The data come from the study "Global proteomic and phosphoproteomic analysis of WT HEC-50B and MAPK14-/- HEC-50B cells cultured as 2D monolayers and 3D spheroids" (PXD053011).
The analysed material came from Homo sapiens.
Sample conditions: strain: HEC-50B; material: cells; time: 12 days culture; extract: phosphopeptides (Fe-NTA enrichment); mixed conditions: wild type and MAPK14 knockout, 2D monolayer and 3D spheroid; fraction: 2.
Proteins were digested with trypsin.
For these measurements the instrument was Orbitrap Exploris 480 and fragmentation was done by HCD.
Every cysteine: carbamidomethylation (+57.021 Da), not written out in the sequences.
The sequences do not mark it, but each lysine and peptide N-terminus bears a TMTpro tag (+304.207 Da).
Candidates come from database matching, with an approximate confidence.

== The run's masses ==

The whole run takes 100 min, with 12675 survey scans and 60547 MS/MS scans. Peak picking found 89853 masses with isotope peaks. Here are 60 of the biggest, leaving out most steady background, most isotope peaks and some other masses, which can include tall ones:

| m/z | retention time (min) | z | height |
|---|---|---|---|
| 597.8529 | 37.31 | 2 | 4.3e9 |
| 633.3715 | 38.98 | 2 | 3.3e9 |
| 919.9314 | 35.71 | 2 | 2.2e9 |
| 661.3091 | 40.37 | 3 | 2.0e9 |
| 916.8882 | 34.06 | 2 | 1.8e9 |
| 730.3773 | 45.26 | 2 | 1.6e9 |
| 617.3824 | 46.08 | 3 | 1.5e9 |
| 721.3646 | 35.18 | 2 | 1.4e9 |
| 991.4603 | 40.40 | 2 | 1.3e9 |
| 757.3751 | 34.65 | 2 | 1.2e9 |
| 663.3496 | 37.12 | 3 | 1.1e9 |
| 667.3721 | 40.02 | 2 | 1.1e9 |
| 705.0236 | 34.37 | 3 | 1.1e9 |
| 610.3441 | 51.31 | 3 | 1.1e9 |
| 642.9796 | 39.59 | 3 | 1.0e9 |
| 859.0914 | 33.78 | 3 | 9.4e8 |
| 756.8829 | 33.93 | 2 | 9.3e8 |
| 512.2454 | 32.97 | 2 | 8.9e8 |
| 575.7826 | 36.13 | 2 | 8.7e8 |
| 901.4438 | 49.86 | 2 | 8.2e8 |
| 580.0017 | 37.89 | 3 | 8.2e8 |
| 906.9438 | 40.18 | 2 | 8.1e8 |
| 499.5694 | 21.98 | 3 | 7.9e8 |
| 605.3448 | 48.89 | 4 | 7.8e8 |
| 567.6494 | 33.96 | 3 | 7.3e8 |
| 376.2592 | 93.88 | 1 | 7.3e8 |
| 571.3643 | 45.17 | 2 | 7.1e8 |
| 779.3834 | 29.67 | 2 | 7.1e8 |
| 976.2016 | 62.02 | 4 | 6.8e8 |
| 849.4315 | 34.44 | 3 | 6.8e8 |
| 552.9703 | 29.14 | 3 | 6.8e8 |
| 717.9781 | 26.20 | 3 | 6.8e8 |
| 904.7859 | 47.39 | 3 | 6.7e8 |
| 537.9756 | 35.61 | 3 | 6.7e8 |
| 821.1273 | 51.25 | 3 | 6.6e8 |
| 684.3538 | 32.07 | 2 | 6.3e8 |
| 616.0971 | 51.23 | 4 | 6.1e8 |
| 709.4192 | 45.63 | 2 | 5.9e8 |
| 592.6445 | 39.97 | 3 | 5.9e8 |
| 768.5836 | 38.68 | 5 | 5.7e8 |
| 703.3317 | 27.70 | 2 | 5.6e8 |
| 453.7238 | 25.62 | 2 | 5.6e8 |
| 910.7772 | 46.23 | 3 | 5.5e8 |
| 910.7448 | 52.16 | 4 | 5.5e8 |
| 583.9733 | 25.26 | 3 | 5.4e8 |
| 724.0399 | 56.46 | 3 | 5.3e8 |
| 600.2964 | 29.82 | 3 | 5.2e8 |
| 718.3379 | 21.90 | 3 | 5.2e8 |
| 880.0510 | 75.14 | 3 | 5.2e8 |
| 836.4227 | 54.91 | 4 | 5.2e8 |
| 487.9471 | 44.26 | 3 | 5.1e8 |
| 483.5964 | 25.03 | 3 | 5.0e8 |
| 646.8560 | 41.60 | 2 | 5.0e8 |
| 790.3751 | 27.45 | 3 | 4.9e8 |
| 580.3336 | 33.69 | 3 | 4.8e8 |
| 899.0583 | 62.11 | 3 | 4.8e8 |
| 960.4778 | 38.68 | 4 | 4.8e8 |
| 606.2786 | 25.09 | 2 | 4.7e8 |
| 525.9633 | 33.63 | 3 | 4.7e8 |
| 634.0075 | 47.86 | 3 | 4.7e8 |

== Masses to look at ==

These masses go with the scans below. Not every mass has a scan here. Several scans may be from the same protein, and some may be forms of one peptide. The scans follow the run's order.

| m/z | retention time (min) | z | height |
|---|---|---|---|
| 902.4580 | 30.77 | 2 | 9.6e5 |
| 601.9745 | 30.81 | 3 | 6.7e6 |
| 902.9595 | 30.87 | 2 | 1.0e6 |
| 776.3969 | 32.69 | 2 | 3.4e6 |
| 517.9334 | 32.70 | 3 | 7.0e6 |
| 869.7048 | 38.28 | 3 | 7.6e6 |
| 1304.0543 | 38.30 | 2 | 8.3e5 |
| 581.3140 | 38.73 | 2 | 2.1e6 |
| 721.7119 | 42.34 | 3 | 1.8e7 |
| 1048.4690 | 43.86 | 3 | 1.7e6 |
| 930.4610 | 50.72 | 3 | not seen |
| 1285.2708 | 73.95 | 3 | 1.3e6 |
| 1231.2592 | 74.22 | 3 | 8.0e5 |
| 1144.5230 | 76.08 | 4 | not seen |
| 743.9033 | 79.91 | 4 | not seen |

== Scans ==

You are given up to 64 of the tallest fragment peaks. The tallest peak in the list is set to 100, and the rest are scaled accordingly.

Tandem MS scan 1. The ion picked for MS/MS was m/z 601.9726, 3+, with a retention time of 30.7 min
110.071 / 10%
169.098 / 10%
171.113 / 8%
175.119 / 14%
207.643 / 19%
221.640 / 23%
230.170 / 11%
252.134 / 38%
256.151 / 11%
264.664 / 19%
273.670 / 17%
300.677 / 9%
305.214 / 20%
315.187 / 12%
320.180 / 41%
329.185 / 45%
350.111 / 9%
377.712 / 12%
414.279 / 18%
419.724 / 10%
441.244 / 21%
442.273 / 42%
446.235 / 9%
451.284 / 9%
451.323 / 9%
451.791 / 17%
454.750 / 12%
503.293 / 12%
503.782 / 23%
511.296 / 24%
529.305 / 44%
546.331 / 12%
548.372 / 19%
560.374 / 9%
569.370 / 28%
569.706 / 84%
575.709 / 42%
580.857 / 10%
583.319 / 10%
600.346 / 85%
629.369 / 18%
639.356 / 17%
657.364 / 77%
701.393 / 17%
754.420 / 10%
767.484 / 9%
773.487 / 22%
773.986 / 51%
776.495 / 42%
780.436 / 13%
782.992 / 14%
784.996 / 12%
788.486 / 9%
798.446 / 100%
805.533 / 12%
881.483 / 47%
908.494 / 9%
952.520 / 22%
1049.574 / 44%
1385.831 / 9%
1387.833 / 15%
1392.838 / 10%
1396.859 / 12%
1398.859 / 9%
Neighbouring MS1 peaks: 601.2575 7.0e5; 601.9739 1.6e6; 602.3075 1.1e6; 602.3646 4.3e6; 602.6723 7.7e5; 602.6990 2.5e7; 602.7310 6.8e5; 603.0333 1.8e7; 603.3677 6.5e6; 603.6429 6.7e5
Shortlist:
#1 HSQPAT[Phospho]PTPLQSR (99%)
Fragment assignments: imm. H at 110.071, internal PA at 169.098, y1 at 175.119, b1²⁺ at 221.640, b2-H2O²⁺ at 256.151, y5²⁺ at 300.677, tag ion at 305.214, b3-H2O²⁺ at 320.180, b3²⁺ at 329.185, internal PAT[Phospho] at 350.111, b4²⁺ at 377.712, a1 at 414.279, y8-H3PO4²⁺ at 441.244, b1 at 442.273, b6-H3PO4²⁺ at 454.750, y4 at 503.293, b2-H2O at 511.296, b2 at 529.305, y5-NH3 at 583.319, y5 at 600.346, a3 at 629.369, b3-H2O at 639.356, b3 at 657.364, y6 at 701.393, b4 at 754.420, y7-H2O at 780.436, y7 at 798.446, y8-H3PO4 at 881.483, b6-H3PO4 at 908.494, y9-H3PO4 at 952.520, y10-H3PO4 at 1049.574

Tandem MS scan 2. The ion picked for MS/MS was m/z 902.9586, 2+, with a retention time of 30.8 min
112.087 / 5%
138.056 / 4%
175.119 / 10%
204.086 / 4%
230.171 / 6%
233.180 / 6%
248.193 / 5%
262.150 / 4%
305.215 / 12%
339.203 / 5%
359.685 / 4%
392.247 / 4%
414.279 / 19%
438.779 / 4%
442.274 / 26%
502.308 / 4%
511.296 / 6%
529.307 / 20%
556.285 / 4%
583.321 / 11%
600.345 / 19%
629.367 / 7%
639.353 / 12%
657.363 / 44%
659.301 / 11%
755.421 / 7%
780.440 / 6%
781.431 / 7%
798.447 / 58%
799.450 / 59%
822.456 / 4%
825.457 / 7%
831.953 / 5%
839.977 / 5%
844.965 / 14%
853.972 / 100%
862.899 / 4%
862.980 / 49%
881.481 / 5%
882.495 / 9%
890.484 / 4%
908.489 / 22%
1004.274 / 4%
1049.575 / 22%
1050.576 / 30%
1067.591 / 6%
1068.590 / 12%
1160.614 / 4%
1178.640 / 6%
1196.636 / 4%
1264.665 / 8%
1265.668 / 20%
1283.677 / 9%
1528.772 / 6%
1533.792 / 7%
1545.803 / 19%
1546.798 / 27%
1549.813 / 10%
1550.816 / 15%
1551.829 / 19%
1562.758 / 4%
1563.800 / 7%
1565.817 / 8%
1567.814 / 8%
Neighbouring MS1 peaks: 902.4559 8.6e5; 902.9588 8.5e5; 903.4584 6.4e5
Shortlist:
#1 HSQPAT[Phospho]PTPLQSR as its M+1 isotope (98%)
Fragment assignments: imm. R-NH3 at 112.087, y1 at 175.119, y2 at 262.150, tag ion at 305.215, internal PLQ at 339.203, a1 at 414.279, b1 at 442.274, b2-H2O at 511.296, b2 at 529.307, y5-NH3 at 583.321, y5 at 600.345, a3 at 629.367, b3-H2O at 639.353, b3 at 657.363, y7-H2O at 780.440, y7-NH3 at 781.431, y7 at 798.447, y7 isotope at 799.450, b5 at 825.457, y8-H3PO4 at 881.481, b6-H3PO4 at 908.489, y10-H3PO4 at 1049.575, y10-H3PO4 isotope at 1050.576, y12-H3PO4 at 1264.665, y12-H3PO4 isotope at 1265.668

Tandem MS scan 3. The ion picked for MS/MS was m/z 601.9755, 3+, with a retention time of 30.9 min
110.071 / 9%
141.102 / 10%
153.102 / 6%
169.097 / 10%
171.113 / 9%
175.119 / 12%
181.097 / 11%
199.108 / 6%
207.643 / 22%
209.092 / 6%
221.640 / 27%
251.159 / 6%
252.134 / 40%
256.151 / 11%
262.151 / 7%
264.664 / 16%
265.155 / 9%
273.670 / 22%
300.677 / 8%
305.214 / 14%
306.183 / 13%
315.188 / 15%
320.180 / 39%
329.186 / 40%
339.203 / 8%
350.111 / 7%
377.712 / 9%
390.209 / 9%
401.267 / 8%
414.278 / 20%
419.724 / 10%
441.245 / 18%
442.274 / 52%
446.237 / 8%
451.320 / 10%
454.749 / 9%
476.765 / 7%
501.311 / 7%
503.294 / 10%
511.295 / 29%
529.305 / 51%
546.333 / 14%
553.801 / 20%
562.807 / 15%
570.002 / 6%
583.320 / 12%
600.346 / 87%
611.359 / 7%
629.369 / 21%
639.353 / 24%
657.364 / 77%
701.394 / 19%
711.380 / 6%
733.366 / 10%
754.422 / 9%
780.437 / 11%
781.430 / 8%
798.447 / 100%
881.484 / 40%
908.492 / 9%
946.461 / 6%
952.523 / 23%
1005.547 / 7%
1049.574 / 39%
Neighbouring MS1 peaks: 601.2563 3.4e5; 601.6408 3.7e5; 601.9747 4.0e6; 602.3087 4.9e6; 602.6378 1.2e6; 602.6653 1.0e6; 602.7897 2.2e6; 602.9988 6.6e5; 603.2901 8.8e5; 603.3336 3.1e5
Same precursor as scan 1 and at about the same time. Shared peaks include scan 1's b4, b4²⁺, y1, y4, y5, y5²⁺, y6 and y7.
Shortlist:
#1 HSQPAT[Phospho]PTPLQSR (99%)
Fragment assignments: imm. H at 110.071, internal PA-CO at 141.102, internal PA at 169.097, internal PT-CO at 171.113, y1 at 175.119, internal PT-H2O at 181.097, internal PT at 199.108, b1²⁺ at 221.640, b2-H2O²⁺ at 256.151, y2 at 262.151, b2²⁺ at 265.155, y5²⁺ at 300.677, tag ion at 305.214, b3-H2O²⁺ at 320.180, b3²⁺ at 329.186, internal PLQ at 339.203, internal PAT[Phospho] at 350.111, b4²⁺ at 377.712, y3 at 390.209, a1 at 414.278, y8-H3PO4²⁺ at 441.245, b1 at 442.274, b6-H3PO4²⁺ at 454.749, y9-H3PO4²⁺ at 476.765, a2 at 501.311, y4 at 503.294, b2-H2O at 511.295, b2 at 529.305, b8-H3PO4²⁺ at 553.801, y5-NH3 at 583.320, y5 at 600.346, a3 at 629.369, b3-H2O at 639.353, b3 at 657.364, y6 at 701.394, b4 at 754.422, y7-H2O at 780.437, y7 at 798.447, y8-H3PO4 at 881.484, b6-H3PO4 at 908.492, y9-H3PO4 at 952.523, b7-H3PO4 at 1005.547, y10-H3PO4 at 1049.574

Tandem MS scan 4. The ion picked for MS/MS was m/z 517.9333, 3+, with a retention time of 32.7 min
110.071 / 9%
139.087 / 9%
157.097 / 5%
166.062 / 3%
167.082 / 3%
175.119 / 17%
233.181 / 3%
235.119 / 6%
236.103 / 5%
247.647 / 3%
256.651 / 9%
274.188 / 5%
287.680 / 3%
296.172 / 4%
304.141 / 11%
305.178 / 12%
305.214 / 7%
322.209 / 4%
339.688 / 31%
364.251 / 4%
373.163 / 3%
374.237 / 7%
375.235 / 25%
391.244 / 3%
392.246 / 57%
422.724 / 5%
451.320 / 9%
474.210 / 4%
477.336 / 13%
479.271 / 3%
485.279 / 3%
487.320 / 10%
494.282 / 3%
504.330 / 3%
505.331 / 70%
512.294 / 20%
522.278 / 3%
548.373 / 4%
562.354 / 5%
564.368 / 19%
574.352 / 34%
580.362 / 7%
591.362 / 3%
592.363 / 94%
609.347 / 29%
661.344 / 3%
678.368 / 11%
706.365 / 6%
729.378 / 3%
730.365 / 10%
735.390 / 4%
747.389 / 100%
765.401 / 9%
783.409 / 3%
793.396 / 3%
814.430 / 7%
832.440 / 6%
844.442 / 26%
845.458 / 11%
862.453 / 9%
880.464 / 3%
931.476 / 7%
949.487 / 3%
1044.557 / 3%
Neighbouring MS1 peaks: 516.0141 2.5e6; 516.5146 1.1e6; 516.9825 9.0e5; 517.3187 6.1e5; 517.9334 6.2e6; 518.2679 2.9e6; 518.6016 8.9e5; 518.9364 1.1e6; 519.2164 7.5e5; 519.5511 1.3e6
Shortlist:
#1 SLSPSS[Phospho]PHTVR (95%)
Fragment assignments: imm. H at 110.071, y1 at 175.119, internal PH at 235.119, y4-H2O²⁺ at 247.647, y4²⁺ at 256.651, y2 at 274.188, y5-H2O²⁺ at 296.172, y5²⁺ at 305.178, tag ion at 305.214, y6-H3PO4²⁺ at 339.688, a1 at 364.251, y3 at 375.235, b1 at 392.246, a2 at 477.336, p-H3PO4³⁺ at 485.279, b2-H2O at 487.320, y4-H2O at 494.282, b2 at 505.331, y4 at 512.294, a3 at 564.368, b3-H2O at 574.352, b3 at 592.363, y5 at 609.347, y6-H3PO4 at 678.368, y7-H3PO4 at 765.401, y8-H3PO4 at 862.453, y9-H3PO4 at 949.487

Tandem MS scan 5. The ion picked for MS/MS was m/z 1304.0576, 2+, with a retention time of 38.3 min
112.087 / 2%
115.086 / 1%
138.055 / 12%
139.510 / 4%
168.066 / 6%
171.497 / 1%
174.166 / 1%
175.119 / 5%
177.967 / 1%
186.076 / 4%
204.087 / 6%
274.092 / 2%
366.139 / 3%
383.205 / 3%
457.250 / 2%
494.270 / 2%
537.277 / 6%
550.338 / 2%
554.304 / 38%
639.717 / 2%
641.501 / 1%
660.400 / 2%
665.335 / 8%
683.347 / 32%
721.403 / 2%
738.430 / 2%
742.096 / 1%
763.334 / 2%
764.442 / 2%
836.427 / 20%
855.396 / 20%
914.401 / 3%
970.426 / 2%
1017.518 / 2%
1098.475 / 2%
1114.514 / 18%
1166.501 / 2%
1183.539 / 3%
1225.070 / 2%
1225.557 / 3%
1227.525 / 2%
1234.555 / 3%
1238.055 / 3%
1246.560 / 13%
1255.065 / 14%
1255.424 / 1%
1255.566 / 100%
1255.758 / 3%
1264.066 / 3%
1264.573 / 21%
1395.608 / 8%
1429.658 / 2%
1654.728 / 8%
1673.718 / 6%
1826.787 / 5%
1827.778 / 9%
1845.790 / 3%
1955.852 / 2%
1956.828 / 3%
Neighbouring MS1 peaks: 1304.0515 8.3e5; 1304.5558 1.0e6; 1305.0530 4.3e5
Shortlist:
#1 MREDYDS[Phospho]VEQDGDEPGPQR (99%)
Fragment assignments: imm. R-NH3 at 112.087, y1 at 175.119, y3-NH3 at 383.205, y4 at 457.250, y5-NH3 at 537.277, y5 at 554.304, y6-H2O at 665.335, y6 at 683.347, b3 at 721.403, b4 at 836.427, y8 at 855.396, y9 at 970.426, y10 at 1098.475, b6 at 1114.514, b7-H3PO4 at 1183.539, y11 at 1227.525, p-H3PO4²⁺ at 1255.065, y13-H3PO4 at 1395.608, b11-H3PO4 at 1654.728, y15-H3PO4 at 1673.718, b13-H3PO4 at 1826.787, b13-H3PO4 isotope at 1827.778, b14-H3PO4 at 1955.852

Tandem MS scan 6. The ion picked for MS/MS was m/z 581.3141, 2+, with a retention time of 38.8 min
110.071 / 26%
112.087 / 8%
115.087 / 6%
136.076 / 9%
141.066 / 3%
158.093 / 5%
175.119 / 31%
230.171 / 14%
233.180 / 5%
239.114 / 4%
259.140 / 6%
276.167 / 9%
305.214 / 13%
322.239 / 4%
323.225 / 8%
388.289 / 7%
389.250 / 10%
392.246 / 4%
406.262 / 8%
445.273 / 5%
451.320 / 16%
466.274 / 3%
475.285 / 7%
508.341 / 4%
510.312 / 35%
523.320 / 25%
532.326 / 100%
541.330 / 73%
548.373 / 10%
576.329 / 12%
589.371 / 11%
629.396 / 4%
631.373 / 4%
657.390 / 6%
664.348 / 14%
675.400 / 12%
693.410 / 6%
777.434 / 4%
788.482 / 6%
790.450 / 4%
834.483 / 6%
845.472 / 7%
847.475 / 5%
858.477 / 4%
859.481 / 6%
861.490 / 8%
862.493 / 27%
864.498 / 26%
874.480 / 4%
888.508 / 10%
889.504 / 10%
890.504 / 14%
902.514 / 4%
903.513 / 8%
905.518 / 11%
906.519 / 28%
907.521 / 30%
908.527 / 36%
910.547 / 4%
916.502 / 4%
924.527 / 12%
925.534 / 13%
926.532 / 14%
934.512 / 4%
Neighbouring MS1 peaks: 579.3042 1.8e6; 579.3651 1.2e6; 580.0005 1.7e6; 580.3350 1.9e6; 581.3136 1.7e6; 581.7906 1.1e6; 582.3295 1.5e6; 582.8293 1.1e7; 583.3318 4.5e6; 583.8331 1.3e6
Shortlist:
#1 TS[Phospho]TVLTR (95%)
Fragment assignments: imm. R-NH3 at 112.087, y1-NH3 at 158.093, y1 at 175.119, y2-NH3 at 259.140, y2 at 276.167, tag ion at 305.214, y3 at 389.250, b1 at 406.262, b2-H3PO4 at 475.285, p-H3PO4²⁺ at 532.326, b3-H3PO4 at 576.329, y5 at 589.371, b4-H3PO4 at 675.400, b5-H3PO4 at 788.482

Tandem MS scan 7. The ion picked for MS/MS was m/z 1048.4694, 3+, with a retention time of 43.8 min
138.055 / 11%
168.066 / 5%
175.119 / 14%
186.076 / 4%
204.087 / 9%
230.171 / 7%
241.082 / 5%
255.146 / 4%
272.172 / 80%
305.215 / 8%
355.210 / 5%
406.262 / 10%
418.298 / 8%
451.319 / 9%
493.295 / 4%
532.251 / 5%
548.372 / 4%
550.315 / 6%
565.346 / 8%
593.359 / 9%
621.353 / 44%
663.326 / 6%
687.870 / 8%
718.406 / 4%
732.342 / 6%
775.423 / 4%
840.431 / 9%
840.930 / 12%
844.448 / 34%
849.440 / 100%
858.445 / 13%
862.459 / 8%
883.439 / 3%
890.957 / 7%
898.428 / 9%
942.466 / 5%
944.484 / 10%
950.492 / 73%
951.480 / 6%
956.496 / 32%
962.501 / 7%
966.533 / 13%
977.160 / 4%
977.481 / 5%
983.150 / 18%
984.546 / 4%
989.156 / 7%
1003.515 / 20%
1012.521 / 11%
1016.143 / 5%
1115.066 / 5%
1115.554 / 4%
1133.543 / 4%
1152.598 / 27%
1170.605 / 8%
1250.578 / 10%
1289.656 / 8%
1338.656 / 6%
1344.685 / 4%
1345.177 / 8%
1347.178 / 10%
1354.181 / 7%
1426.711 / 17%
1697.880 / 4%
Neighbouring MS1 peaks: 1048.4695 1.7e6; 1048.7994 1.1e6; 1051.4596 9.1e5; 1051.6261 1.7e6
Shortlist:
#1 TSGAPGS[Phospho]PQT[Phospho]PPERHDSGGSLPLT[Phospho]PR (65%)
Fragment assignments: y1 at 175.119, y2-NH3 at 255.146, y2 at 272.172, tag ion at 305.215, y3-H3PO4 at 355.210, b1 at 406.262, b2 at 493.295, b3 at 550.315, y5-H3PO4 at 565.346, a4 at 593.359, b4 at 621.353, y5 at 663.326, y13-H3PO4²⁺ at 687.870, b5 at 718.406, internal PPERHD at 732.342, b6 at 775.423, b7-H3PO4 at 844.448, y16-H3PO4²⁺ at 849.440, y16²⁺ at 898.428, y10-H3PO4 at 966.533, y9 at 977.481, b10-H3PO4 at 1250.578, y16-H3PO4 at 1697.880

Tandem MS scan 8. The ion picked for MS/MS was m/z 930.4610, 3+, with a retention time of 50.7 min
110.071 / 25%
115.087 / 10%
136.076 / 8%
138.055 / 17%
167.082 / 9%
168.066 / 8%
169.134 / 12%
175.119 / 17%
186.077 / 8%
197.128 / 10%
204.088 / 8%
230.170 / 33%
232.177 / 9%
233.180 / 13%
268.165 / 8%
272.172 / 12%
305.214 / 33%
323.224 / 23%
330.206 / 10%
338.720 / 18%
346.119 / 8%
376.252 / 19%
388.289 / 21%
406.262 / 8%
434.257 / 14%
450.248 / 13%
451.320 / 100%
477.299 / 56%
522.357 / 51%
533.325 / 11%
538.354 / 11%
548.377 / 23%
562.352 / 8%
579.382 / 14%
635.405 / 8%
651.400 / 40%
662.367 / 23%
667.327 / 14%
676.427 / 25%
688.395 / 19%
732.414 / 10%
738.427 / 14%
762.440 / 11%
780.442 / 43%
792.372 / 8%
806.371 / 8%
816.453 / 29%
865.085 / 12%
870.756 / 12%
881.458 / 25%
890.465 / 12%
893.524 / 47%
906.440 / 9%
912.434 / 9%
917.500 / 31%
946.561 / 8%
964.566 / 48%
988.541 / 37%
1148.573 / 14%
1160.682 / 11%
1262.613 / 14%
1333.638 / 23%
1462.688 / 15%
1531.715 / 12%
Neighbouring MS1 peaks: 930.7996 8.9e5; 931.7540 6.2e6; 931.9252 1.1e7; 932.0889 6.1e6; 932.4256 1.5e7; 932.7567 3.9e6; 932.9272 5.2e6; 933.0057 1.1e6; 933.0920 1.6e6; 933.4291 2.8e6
Shortlist:
#1 ATPNQTACNAES[Phospho]PVALEEAK (99%)
Fragment assignments: internal PV-CO at 169.134, internal PV at 197.128, internal PVA at 268.165, tag ion at 305.214, internal ACN at 346.119, b1 at 376.252, y1 at 451.320, b2 at 477.299, y2 at 522.357, y3 at 651.400, b4 at 688.395, y4 at 780.442, b5 at 816.453, y5 at 893.524, b6 at 917.500, y6-H2O at 946.561, y6 at 964.566, b7 at 988.541, b8 at 1148.573, y8 at 1160.682, b9 at 1262.613, b10 at 1333.638, b11 at 1462.688, b12-H3PO4 at 1531.715

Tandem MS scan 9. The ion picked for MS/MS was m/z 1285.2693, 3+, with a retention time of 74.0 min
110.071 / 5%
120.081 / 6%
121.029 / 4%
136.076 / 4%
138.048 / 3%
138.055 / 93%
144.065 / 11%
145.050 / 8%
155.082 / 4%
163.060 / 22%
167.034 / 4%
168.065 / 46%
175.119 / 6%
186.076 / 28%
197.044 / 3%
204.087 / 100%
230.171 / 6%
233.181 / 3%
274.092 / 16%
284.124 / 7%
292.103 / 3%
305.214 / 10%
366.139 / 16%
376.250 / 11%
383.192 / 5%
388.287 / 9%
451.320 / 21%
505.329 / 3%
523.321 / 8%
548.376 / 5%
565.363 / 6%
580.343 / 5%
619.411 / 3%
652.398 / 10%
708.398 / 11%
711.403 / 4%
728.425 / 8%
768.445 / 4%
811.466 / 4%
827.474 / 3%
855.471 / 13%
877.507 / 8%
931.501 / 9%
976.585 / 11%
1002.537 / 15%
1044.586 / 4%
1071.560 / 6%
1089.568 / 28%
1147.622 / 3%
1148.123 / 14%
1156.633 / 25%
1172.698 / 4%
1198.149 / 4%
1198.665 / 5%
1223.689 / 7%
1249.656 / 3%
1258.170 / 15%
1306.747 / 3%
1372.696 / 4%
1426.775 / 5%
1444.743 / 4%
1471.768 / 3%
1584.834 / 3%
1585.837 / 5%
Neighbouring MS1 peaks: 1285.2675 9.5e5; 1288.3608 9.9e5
Shortlist:
#1 AFGQFFSPGEVIYNK carrying about 1541 Da of N-glycan of unsettled composition, taking the precursor as the M+1 isotope peak (90%)
Fragment assignments: imm. F at 120.081, imm. Y at 136.076, ox HexNAc fragment at 138.055, ox HexNAc fragment at 144.065, internal PG at 155.082, ox HexNAc-2H2O at 168.065, ox HexNAc-H2O at 186.076, ox HexNAc at 204.087, internal PGE at 284.124, tag ion at 305.214, ox HexHexNAc at 366.139, b1 at 376.250, internal PGEV at 383.192, y1 at 451.320, b2 at 523.321, y2 at 565.363, b3 at 580.343, b4 at 708.398, y3-NH3 at 711.403, y3 at 728.425, a5 at 827.474, b5 at 855.471, b6 at 1002.537, b7-H2O at 1071.560, b7 at 1089.568, Y0²⁺ at 1156.633, y8 at 1223.689, Y1²⁺ at 1258.170, b10 at 1372.696, b11 at 1471.768, b12 at 1584.834, b12 isotope at 1585.837

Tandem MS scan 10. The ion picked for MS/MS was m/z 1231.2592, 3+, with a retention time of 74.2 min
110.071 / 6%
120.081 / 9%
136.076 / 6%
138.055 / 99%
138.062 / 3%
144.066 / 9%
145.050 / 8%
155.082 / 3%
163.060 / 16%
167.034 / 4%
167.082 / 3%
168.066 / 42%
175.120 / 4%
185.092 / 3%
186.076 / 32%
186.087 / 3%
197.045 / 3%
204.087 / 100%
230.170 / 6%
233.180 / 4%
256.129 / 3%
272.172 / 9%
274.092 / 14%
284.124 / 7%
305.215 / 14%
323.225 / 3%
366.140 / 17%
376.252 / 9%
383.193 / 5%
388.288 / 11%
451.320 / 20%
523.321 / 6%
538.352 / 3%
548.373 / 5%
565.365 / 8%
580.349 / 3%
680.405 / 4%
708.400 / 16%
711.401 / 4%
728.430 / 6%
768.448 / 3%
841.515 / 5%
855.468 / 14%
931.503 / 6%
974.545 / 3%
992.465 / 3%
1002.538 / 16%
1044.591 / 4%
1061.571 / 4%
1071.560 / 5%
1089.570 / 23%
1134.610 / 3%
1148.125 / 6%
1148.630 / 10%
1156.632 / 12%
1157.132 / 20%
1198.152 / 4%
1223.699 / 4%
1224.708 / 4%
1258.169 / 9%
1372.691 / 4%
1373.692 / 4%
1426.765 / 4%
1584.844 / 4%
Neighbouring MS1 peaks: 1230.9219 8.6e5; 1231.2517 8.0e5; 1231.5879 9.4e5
Shortlist:
#1 AFGQFFSPGEVIYNK, glycosylated (about 1379 Da of glycan, composition uncertain), taking the precursor as the M+1 isotope peak (90%)
Fragment assignments: imm. F at 120.081, imm. Y at 136.076, ox HexNAc fragment at 138.055, ox HexNAc fragment at 144.066, internal PG at 155.082, internal SP-H2O at 167.082, ox HexNAc-2H2O at 168.066, internal SP at 185.092, ox HexNAc-H2O at 186.076, internal GQ at 186.087, ox HexNAc at 204.087, internal PGE at 284.124, tag ion at 305.215, ox HexHexNAc at 366.140, b1 at 376.252, internal PGEV at 383.193, y1 at 451.320, b2 at 523.321, y2 at 565.365, b3 at 580.349, a4 at 680.405, b4 at 708.400, y3-NH3 at 711.401, y3 at 728.430, y4 at 841.515, b5 at 855.468, a6 at 974.545, b6 at 1002.538, a7 at 1061.571, b7-H2O at 1071.560, b7 at 1089.570, Y0²⁺ at 1156.632, Y0²⁺ isotope at 1157.132, y8 at 1223.699, y8 isotope at 1224.708, Y1²⁺ at 1258.169, b10 at 1372.691, b10 isotope at 1373.692, b12 at 1584.844

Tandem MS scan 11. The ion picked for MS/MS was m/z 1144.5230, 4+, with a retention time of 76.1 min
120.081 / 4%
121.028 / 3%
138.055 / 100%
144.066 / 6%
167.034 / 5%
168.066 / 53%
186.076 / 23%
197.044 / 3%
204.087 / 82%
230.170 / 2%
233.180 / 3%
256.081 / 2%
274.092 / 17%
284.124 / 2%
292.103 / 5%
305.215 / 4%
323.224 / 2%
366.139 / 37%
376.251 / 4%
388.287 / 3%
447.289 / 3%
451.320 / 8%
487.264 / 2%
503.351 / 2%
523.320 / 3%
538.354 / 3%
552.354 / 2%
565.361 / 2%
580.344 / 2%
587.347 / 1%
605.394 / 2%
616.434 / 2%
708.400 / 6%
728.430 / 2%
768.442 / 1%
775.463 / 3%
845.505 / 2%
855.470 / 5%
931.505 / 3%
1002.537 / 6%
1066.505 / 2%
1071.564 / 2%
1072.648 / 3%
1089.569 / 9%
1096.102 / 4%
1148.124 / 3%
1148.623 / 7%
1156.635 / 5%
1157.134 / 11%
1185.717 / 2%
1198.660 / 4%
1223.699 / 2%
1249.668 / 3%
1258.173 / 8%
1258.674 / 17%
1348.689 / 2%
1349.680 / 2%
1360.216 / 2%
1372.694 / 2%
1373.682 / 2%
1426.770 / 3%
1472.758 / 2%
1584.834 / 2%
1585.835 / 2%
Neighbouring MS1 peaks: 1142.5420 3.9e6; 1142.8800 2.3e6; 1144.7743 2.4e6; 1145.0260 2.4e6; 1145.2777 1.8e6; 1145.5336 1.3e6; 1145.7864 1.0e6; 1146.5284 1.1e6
Shortlist:
#1 AFGQFFSPGEVIYNK with an N-glycan of about 2263 Da, composition not settled (90%)
Fragment assignments: imm. F at 120.081, ox HexNAc fragment at 138.055, ox HexNAc fragment at 144.066, ox HexNAc-2H2O at 168.066, ox HexNAc-H2O at 186.076, ox HexNAc at 204.087, ox NeuAc-H2O at 274.092, internal PGE at 284.124, ox NeuAc at 292.103, tag ion at 305.215, ox HexHexNAc at 366.139, b1 at 376.251, y1 at 451.320, b2 at 523.320, y2 at 565.361, b3 at 580.344, b4 at 708.400, y3 at 728.430, b5 at 855.470, b6 at 1002.537, b7-H2O at 1071.564, b7 at 1089.569, Y0²⁺ at 1156.635, Y0²⁺ isotope at 1157.134, y8 at 1223.699, Y1²⁺ at 1258.173, Y1²⁺ isotope at 1258.674, b10 at 1372.694, b12 at 1584.834, b12 isotope at 1585.835

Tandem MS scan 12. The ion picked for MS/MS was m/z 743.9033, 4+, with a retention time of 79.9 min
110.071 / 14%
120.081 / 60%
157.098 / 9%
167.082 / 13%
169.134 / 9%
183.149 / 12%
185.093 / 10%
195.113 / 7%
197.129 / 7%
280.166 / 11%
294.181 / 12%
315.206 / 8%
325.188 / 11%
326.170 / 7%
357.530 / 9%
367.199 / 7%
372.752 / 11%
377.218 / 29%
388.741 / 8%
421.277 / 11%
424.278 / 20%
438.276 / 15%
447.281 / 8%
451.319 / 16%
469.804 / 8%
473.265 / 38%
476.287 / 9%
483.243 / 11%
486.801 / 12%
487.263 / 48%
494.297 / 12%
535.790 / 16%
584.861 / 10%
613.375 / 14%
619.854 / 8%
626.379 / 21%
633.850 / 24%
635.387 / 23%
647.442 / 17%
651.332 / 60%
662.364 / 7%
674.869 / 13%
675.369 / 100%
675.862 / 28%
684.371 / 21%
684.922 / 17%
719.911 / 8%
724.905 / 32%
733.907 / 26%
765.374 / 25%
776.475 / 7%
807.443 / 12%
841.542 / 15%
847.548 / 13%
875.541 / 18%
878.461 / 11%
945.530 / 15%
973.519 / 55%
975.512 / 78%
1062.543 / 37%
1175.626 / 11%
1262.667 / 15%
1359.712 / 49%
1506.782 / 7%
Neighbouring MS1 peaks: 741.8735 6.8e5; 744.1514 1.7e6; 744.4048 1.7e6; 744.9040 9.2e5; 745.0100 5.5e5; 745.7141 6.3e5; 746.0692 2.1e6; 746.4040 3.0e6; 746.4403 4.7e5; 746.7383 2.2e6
Shortlist:
#1 RVS[Phospho]FVPPVTVFPSLSPLNPAHNGR (99%)
Fragment assignments: imm. H at 110.071, imm. F at 120.081, internal PS-CO at 157.098, internal PS-H2O at 167.082, internal VP-CO at 169.134, internal PS at 185.093, internal PP at 195.113, internal VP at 197.129, internal VPP at 294.181, b3-H3PO4²⁺ at 315.206, internal PLN at 325.188, y6²⁺ at 326.170, b4-H3PO4²⁺ at 388.741, b5-H3PO4²⁺ at 438.276, y4 at 483.243, b6-H3PO4²⁺ at 486.801, b5²⁺ at 487.263, internal PPVTV at 494.297, b6²⁺ at 535.790, b8-H3PO4²⁺ at 584.861, b8²⁺ at 633.850, b9-H3PO4²⁺ at 635.387, y6 at 651.332, b9-H2O²⁺ at 675.369, b9-NH3²⁺ at 675.862, b9²⁺ at 684.371, b10-H3PO4²⁺ at 684.922, b10-H2O²⁺ at 724.905, b10²⁺ at 733.907, y7 at 765.374, b4-H3PO4 at 776.475, b11²⁺ at 807.443, b5-H3PO4 at 875.541, y8 at 878.461, a5 at 945.530, b5 at 973.519, y9 at 975.512, y10 at 1062.543, y11 at 1175.626, y12 at 1262.667, y13 at 1359.712, y14 at 1506.782

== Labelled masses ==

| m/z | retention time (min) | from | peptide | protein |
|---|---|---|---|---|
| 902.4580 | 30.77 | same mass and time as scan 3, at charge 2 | HSQPAT[Phospho]PTPLQSR | PDLIM7 |
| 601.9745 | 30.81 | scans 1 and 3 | HSQPAT[Phospho]PTPLQSR | PDLIM7 |
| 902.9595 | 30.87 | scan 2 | HSQPAT[Phospho]PTPLQSR as its M+1 isotope | PDLIM7 |
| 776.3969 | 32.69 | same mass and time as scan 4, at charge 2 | SLSPSS[Phospho]PHTVR | MUC5B |
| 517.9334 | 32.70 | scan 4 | SLSPSS[Phospho]PHTVR | MUC5B |
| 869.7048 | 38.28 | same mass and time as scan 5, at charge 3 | MREDYDS[Phospho]VEQDGDEPGPQR | RBM8A |
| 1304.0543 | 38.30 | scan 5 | MREDYDS[Phospho]VEQDGDEPGPQR | RBM8A |
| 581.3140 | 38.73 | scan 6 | TS[Phospho]TVLTR | PDLIM7 |
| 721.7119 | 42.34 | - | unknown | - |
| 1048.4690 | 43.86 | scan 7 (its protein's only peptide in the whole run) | TSGAPGS[Phospho]PQT[Phospho]PPERHDSGGSLPLT[Phospho]PR (uncertain) | HEXIM2, if the peptide is right (rests on one peptide) |
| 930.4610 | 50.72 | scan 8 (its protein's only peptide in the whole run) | ATPNQTACNAES[Phospho]PVALEEAK | HEXIM2 (rests on one peptide) |
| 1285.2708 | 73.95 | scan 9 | AFGQFFSPGEVIYNK with an N-glycan of about 1541 Da, composition not settled, taking the precursor as the M+1 isotope peak | MUC5B |
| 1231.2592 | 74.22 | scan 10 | AFGQFFSPGEVIYNK carrying about 1379 Da of N-glycan of unsettled composition, taking the precursor as the M+1 isotope peak | MUC5B |
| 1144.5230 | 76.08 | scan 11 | AFGQFFSPGEVIYNK with an N-glycan of about 2263 Da, composition not settled | MUC5B |
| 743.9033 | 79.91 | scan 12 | RVS[Phospho]FVPPVTVFPSLSPLNPAHNGR | MUC5B |

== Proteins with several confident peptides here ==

- Scans 1, 2, 3 and 6: 2 peptides of PDZ and LIM domain protein 7 (PDLIM7, Q9NR12). These scans cover residues 239-258 of its 457 residues.
- Scans 4, 9, 10, 11 and 12: 3 peptides of Mucin-5B (MUC5B, Q9HC84). These scans cover residues 52-75, 2758-2768 and 4947-4961 of its 5762 residues.